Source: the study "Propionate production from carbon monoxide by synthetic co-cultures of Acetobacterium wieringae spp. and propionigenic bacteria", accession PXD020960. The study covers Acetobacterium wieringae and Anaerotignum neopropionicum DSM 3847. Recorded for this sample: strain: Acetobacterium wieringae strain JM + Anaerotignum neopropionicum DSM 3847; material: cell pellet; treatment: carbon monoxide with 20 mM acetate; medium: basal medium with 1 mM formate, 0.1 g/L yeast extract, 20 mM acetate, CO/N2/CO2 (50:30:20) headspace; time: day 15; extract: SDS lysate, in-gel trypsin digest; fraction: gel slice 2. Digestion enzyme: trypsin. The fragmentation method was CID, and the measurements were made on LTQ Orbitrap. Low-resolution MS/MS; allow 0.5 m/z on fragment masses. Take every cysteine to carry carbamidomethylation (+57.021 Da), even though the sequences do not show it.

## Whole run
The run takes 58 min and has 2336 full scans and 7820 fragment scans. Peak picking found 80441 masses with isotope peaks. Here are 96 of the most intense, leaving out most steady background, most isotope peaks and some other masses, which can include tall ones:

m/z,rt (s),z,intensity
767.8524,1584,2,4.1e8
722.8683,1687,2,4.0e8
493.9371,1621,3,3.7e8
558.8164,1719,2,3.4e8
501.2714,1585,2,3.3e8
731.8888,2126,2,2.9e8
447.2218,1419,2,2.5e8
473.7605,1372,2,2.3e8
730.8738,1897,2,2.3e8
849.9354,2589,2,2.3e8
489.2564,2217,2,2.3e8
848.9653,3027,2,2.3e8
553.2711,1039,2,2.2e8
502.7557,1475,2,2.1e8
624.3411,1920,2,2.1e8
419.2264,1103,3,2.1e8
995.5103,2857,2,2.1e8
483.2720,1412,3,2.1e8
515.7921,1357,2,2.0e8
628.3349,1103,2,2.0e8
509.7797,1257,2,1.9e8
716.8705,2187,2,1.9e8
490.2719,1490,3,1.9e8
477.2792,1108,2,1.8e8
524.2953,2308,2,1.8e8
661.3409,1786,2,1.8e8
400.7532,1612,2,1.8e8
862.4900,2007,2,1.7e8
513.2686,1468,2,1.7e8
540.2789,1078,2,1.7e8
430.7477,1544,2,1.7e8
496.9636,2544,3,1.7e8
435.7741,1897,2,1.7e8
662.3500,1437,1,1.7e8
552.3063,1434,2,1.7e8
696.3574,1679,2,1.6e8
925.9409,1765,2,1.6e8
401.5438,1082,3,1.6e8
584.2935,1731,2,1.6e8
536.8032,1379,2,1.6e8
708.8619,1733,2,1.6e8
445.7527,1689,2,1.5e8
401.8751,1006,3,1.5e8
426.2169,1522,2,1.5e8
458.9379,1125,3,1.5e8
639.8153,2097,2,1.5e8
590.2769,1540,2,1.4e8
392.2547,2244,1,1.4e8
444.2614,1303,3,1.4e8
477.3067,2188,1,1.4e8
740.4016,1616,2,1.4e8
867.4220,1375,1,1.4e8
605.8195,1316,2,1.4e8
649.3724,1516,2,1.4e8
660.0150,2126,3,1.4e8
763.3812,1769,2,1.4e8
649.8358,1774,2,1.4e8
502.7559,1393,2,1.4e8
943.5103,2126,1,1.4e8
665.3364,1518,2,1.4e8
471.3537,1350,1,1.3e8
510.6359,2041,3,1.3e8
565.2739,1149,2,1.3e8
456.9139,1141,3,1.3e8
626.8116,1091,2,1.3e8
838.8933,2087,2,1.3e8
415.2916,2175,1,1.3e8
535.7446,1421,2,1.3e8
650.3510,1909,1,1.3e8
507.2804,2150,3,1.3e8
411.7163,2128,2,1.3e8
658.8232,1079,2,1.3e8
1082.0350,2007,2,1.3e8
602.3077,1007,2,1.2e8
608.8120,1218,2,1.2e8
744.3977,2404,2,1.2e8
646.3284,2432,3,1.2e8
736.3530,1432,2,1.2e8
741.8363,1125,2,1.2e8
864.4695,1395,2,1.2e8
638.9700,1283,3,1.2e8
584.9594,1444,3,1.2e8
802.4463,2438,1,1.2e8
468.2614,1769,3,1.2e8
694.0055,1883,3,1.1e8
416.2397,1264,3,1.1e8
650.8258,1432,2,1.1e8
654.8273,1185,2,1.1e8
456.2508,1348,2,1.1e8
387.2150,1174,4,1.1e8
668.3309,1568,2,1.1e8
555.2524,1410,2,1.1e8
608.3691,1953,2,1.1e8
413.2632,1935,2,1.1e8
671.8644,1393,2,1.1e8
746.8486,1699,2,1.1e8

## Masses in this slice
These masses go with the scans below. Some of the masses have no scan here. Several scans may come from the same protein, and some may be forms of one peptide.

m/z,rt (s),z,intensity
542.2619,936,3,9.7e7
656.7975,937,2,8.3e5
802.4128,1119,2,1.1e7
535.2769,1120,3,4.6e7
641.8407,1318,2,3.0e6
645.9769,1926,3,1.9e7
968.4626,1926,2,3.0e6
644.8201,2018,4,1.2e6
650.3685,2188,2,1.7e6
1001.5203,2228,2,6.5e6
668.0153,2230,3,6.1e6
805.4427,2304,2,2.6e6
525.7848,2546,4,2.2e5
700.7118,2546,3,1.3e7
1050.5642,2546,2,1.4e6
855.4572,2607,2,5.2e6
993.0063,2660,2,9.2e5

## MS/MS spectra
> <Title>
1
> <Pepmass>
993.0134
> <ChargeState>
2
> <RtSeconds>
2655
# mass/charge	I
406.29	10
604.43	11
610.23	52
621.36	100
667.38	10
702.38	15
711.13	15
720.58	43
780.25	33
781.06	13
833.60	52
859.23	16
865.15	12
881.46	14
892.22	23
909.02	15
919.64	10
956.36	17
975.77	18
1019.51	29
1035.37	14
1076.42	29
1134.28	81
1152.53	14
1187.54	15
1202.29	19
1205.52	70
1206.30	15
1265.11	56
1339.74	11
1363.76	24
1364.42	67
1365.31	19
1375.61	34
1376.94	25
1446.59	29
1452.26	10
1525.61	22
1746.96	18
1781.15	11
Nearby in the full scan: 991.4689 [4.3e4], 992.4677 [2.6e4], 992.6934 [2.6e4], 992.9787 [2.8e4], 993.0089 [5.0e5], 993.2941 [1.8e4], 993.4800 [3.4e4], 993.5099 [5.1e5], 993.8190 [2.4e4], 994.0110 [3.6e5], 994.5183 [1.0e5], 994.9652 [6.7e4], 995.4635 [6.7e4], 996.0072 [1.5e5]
Candidates, best first: {"[-17.0265]-QIAENAGLEGSVIVSQMAGK": "90%"}
Fragment ions:
406.29 y(4)
621.36 y(6)
720.58 y(7)
833.60 y(8)
1019.51 y(10)
1076.42 y(11)
1205.52 y(12)
1375.61 y(14)
1446.59 y(15)
610.23 b(6)
667.38 b(7)
780.25 b(8)
1152.53 b(12)
1364.42 b(14)
702.38 y(7)-H2O
1187.54 y(12)-H2O
892.22 b(9)-NH3
1035.37 b(11)-H2O
1365.31 b(14) isotope

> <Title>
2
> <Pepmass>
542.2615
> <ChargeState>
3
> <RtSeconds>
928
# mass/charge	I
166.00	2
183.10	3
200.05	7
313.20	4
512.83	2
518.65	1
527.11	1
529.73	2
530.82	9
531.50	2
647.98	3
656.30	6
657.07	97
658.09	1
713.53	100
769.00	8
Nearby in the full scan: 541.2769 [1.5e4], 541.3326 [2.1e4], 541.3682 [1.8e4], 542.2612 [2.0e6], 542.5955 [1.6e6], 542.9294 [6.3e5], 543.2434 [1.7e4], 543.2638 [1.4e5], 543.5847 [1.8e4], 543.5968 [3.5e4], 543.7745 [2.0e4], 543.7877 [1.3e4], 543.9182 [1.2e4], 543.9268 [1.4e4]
Candidates, best first: {"AQIPETSSEYDKEK": "60%"}
Fragment ions:
657.07 y(11)++
713.53 y(12)++
200.05 b(2)
313.20 b(3)
647.98 y(11)-H2O++
183.10 b(2)-NH3

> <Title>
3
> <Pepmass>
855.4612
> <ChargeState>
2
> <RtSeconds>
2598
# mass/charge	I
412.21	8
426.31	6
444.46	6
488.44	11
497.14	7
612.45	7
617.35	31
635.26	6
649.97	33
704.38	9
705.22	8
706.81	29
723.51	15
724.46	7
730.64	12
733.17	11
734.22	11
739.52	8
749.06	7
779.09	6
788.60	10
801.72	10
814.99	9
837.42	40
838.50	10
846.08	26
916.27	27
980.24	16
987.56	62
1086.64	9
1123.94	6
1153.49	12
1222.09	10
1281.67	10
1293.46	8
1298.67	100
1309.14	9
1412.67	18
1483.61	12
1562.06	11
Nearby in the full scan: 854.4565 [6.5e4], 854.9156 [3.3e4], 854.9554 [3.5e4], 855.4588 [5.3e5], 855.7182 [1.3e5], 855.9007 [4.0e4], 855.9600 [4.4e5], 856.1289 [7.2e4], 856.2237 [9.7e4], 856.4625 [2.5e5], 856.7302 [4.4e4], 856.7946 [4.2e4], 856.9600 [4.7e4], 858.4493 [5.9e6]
Candidates, best first: no peptide assigned

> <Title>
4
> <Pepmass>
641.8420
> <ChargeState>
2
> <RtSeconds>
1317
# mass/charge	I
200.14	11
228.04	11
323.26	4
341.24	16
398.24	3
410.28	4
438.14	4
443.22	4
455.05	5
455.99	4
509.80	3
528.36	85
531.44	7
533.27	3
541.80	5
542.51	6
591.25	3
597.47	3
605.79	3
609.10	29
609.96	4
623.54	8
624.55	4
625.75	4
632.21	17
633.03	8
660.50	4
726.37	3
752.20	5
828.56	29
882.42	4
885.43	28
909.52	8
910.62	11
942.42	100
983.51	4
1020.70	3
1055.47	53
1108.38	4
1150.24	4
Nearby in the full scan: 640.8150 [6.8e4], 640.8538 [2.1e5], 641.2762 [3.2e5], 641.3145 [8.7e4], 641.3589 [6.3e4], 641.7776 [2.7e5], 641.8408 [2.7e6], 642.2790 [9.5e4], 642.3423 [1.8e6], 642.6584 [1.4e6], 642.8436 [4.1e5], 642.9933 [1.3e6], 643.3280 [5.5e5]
Candidates, best first: {"NIIGGPAEEQVR": "99%"}
Fragment ions:
531.44 y(4)
660.50 y(5)
828.56 y(7)
885.43 y(8)
443.22 y(8)++
942.42 y(9)
1055.47 y(10)
528.36 y(10)++
228.04 b(2)
341.24 b(3)
398.24 b(4)
623.54 b(7)
752.20 b(8)
1108.38 b(11)
323.26 b(3)-H2O
438.14 b(5)-NH3
200.14 a(2)
624.55 b(7) isotope

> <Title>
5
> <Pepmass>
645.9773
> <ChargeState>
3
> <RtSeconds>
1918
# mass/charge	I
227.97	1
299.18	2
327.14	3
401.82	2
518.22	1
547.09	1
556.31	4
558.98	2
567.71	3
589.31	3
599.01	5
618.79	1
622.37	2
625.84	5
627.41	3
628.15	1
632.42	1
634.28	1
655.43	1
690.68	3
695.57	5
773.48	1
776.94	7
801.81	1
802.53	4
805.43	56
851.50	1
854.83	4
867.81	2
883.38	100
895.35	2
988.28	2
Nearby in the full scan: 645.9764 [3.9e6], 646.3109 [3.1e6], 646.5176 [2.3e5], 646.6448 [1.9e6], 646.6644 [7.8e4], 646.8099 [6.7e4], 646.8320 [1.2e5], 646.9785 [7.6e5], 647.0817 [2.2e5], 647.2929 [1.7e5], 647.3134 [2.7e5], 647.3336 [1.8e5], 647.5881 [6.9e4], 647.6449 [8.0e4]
Candidates, best first: {"AVGVGYDASKGEFVDM[+15.9949]FK": "99%"}
Fragment ions:
556.31 y(4)
695.57 y(12)++
776.94 y(13)++
805.43 y(14)++
854.83 y(15)++
883.38 y(16)++
589.31 y(16)+++
327.14 b(4)
567.71 b(12)++
895.35 b(17)++
299.18 a(4)

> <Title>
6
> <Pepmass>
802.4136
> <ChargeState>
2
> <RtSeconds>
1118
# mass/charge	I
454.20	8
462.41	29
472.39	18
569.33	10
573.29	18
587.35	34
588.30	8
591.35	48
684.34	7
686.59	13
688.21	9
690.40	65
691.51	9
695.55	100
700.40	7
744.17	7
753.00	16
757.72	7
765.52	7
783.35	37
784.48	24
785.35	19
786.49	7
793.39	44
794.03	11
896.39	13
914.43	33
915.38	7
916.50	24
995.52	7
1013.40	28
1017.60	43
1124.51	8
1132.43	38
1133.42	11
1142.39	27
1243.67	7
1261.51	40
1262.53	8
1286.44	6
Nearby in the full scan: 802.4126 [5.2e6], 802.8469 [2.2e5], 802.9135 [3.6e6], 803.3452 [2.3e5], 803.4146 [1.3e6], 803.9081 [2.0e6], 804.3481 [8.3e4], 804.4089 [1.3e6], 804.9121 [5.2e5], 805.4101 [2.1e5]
Candidates, best first: {"VDKEDTIIVEGSGNK": "99%"}
Fragment ions:
462.41 y(5)
591.35 y(6)
690.40 y(7)
916.50 y(9)
1017.60 y(10)
1132.43 y(11)
1261.51 y(12)
695.55 y(13)++
753.00 y(14)++
472.39 b(4)
587.35 b(5)
688.21 b(6)
914.43 b(8)
1013.40 b(9)
1142.39 b(10)
1286.44 b(12)
573.29 y(6)-H2O
1243.67 y(12)-H2O
686.59 y(13)-H2O++
454.20 b(4)-H2O
569.33 b(5)-H2O
783.35 b(7)-H2O
896.39 b(8)-H2O
995.52 b(9)-H2O
1124.51 b(10)-H2O
793.39 parent-H2O++
588.30 b(5) isotope
691.51 y(7) isotope
784.48 b(7)-H2O isotope
915.38 b(8) isotope
1133.42 y(11) isotope
1262.53 y(12) isotope

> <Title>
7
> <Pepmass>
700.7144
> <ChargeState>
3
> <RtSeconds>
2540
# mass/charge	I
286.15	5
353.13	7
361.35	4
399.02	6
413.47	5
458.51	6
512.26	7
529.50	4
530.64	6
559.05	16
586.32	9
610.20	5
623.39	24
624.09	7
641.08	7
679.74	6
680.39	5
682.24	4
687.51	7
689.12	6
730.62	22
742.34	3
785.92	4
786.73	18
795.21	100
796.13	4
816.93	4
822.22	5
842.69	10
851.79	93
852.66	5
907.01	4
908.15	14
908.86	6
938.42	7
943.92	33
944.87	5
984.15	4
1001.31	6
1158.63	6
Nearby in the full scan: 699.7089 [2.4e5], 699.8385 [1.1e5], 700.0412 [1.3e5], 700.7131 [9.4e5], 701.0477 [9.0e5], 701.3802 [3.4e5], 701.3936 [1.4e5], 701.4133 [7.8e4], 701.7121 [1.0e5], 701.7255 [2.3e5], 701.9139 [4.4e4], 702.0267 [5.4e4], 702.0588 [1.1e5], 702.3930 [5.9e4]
Candidates, best first: {"VDALIETLEGDEKTGAGIIR": "99%"}
Fragment ions:
529.50 y(5)
586.32 y(6)
687.51 y(7)
559.05 y(11)++
679.74 y(13)++
730.62 y(14)++
795.21 y(15)++
851.79 y(16)++
908.15 y(17)++
943.92 y(18)++
1001.31 y(19)++
286.15 b(3)
742.34 b(7)
786.73 b(15)++
907.01 b(18)++
842.69 y(16)-H2O++
623.39 y(12)++ or b(6)-H2O

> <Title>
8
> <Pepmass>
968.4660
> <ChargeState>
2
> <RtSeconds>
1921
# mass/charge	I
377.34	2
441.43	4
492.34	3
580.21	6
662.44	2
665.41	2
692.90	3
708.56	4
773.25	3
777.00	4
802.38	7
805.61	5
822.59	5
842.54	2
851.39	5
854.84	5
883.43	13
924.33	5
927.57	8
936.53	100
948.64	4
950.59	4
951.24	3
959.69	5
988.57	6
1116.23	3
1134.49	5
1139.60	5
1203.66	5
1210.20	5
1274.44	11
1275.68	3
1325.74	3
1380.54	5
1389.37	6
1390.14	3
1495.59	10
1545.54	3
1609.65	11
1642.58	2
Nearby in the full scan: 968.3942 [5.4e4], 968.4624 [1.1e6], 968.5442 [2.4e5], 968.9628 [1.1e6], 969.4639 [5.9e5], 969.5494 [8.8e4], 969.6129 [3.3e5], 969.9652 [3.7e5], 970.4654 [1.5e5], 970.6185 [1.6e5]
The same neutral mass as scan 5, in a different charge state and at about the same time. Recurring here: scan 5's y(13)++, y(15)++ and y(16)++.
Candidates, best first: {"AVGVGYDASKGEFVDM[+15.9949]FK": "99%"}
Fragment ions:
1203.66 y(10)
1274.44 y(11)
777.00 y(13)++
1609.65 y(14)
854.84 y(15)++
883.43 y(16)++
662.44 b(7)
948.64 b(10)
1134.49 b(12)
1380.54 b(14)
1495.59 b(15)
1642.58 b(16)

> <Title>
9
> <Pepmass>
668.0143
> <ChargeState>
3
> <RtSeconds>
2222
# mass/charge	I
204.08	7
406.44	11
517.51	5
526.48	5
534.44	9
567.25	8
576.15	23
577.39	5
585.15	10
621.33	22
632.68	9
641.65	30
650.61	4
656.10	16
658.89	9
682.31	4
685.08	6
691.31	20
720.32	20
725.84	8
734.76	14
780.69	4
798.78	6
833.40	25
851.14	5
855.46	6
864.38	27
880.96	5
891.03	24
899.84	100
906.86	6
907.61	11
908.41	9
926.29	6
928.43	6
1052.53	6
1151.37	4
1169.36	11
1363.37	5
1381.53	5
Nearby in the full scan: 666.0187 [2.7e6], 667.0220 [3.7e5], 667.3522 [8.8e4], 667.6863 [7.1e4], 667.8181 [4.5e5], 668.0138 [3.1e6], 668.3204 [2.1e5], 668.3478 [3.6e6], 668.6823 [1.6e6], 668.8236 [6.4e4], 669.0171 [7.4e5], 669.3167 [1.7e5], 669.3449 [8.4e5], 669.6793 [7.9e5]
Against scan 1, this peptide measures about 17.01 Da heavier. Shared peaks include that scan's y(4), y(6), y(7) and y(8). Shifted by that mass: that scan's b(12) to 1169.36, b(14) to 1381.53.
Candidates, best first: {"QIAENAGLEGSVIVSQMAGK": "90%"}
Fragment ions:
204.08 y(2)
406.44 y(4)
534.44 y(5)
621.33 y(6)
720.32 y(7)
833.40 y(8)
880.96 y(18)++
926.29 b(9)
1169.36 b(12)
585.15 b(12)++
641.65 b(13)++
1381.53 b(14)
691.31 b(14)++
734.76 b(15)++
798.78 b(16)++
864.38 b(17)++
899.84 b(18)++
1052.53 b(11)-H2O
576.15 b(12)-H2O++
632.68 b(13)-H2O++
682.31 b(14)-H2O++
725.84 b(15)-H2O++
855.46 b(17)-H2O++
891.03 b(18)-H2O++

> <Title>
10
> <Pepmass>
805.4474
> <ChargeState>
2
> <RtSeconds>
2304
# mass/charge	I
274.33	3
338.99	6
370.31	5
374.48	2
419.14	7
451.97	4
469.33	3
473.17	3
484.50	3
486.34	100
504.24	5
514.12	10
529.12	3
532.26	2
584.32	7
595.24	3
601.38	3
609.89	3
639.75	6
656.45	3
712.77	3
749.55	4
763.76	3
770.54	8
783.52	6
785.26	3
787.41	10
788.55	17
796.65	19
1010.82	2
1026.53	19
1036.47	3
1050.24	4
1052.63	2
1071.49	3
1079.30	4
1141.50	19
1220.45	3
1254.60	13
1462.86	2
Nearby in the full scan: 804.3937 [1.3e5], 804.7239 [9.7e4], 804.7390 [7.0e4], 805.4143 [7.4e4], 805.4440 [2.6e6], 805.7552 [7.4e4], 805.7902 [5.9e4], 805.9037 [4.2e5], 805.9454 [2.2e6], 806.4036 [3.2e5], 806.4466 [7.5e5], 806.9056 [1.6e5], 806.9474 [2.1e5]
Candidates, best first: {"QNIIDPNEAELIIK": "90%"}
Fragment ions:
486.34 y(4)
1026.53 y(9)
514.12 y(9)++
1141.50 y(10)
1254.60 y(11)
584.32 b(5)
338.99 b(3)-NH3
1220.45 b(11)-NH3
796.65 parent-H2O++

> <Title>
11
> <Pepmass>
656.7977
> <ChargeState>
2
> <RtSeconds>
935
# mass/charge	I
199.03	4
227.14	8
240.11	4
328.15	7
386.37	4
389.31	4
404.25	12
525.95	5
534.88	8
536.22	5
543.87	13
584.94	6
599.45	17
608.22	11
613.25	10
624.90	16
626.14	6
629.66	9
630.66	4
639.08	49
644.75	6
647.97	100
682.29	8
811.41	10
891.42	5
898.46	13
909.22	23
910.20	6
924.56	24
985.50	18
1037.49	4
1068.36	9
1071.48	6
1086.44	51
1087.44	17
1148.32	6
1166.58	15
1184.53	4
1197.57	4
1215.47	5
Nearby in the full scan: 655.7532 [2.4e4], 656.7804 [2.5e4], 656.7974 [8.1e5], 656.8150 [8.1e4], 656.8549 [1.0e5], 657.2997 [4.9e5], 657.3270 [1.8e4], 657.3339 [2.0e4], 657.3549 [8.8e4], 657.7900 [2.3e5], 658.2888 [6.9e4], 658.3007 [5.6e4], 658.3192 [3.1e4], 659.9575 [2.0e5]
Candidates, best first: {"PETSSEYDKEK": "99%"}
Fragment ions:
404.25 y(3)
682.29 y(5)
811.41 y(6)
898.46 y(7)
985.50 y(8)
1086.44 y(9)
543.87 y(9)++
1215.47 y(10)
608.22 y(10)++
227.14 b(2)
328.15 b(3)
909.22 b(8)
1037.49 b(9)
1166.58 b(10)
386.37 y(3)-H2O
534.88 y(9)-H2O++
1197.57 y(10)-H2O
599.45 y(10)-H2O++
613.25 b(6)-H2O
891.42 b(8)-H2O
199.03 a(2)
647.97 parent-H2O++
910.20 b(8) isotope
1087.44 y(9) isotope

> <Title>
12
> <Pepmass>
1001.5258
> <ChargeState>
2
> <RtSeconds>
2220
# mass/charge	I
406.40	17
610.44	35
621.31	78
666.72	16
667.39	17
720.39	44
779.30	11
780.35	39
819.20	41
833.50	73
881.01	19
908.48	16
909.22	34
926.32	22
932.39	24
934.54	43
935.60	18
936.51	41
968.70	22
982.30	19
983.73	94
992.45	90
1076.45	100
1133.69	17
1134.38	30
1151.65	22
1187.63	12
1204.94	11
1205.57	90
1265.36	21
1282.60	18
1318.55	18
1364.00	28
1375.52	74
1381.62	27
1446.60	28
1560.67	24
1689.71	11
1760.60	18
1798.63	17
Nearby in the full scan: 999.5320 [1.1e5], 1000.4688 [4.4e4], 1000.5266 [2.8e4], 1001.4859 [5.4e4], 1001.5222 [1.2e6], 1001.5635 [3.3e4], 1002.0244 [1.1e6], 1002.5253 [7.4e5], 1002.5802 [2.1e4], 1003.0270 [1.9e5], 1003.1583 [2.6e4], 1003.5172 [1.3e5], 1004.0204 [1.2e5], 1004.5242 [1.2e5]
The same neutral mass as scan 9, in a different charge state and at about the same time. The peaks in common include that scan's b(9), b(14), y(4), y(6), y(7), y(8) and y(18)++.
Candidates, best first: {"QIAENAGLEGSVIVSQMAGK": "99%"}
Fragment ions:
406.40 y(4)
621.31 y(6)
720.39 y(7)
833.50 y(8)
932.39 y(9)
1076.45 y(11)
1205.57 y(12)
1318.55 y(13)
1375.52 y(14)
1446.60 y(15)
1560.67 y(16)
1689.71 y(17)
1760.60 y(18)
881.01 y(18)++
926.32 b(9)
1282.60 b(13)
1381.62 b(14)
1798.63 b(18)
1187.63 y(12)-H2O
667.39 b(7)-NH3
779.30 b(8)-H2O
780.35 b(8)-NH3
908.48 b(9)-H2O
909.22 b(9)-NH3
1151.65 b(12)-H2O
1265.36 b(13)-NH3
992.45 parent-H2O++

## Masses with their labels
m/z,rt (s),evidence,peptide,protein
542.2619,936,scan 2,AQIPETSSEYDKEK (uncertain),"groL, if the peptide is right"
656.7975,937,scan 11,PETSSEYDKEK,groL
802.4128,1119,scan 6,VDKEDTIIVEGSGNK,groL
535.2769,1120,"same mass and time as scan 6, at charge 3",VDKEDTIIVEGSGNK,groL
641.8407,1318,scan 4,NIIGGPAEEQVR,argH
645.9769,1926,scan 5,AVGVGYDASKGEFVDM[+15.9949]FK,groL
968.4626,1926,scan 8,AVGVGYDASKGEFVDM[+15.9949]FK,groL
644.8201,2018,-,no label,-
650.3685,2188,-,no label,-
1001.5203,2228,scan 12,QIAENAGLEGSVIVSQMAGK,groL
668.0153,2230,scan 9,QIAENAGLEGSVIVSQMAGK,groL
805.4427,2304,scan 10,QNIIDPNEAELIIK,argH
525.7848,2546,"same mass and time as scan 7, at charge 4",VDALIETLEGDEKTGAGIIR,groL
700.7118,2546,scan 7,VDALIETLEGDEKTGAGIIR,groL
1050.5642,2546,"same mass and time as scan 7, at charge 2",VDALIETLEGDEKTGAGIIR,groL
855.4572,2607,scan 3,no label,-
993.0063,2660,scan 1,[-17.0265]-QIAENAGLEGSVIVSQMAGK,groL

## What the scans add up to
- Scans 1, 5, 6, 7, 8, 9, 11 and 12: 5 peptides of Chaperonin GroEL (groL, A0A1F2PEH1, Acetobacterium wieringae). These scans cover residues 323-337, 352-362, 424-443 and 452-489 of its 543 residues. Scan 2 may belong here too.
- Scans 4 and 10: 2 peptides of Argininosuccinate lyase (argH, A0ABY6HE79, Acetobacterium wieringae). These scans cover residues 48-61 and 435-446 of its 459 residues.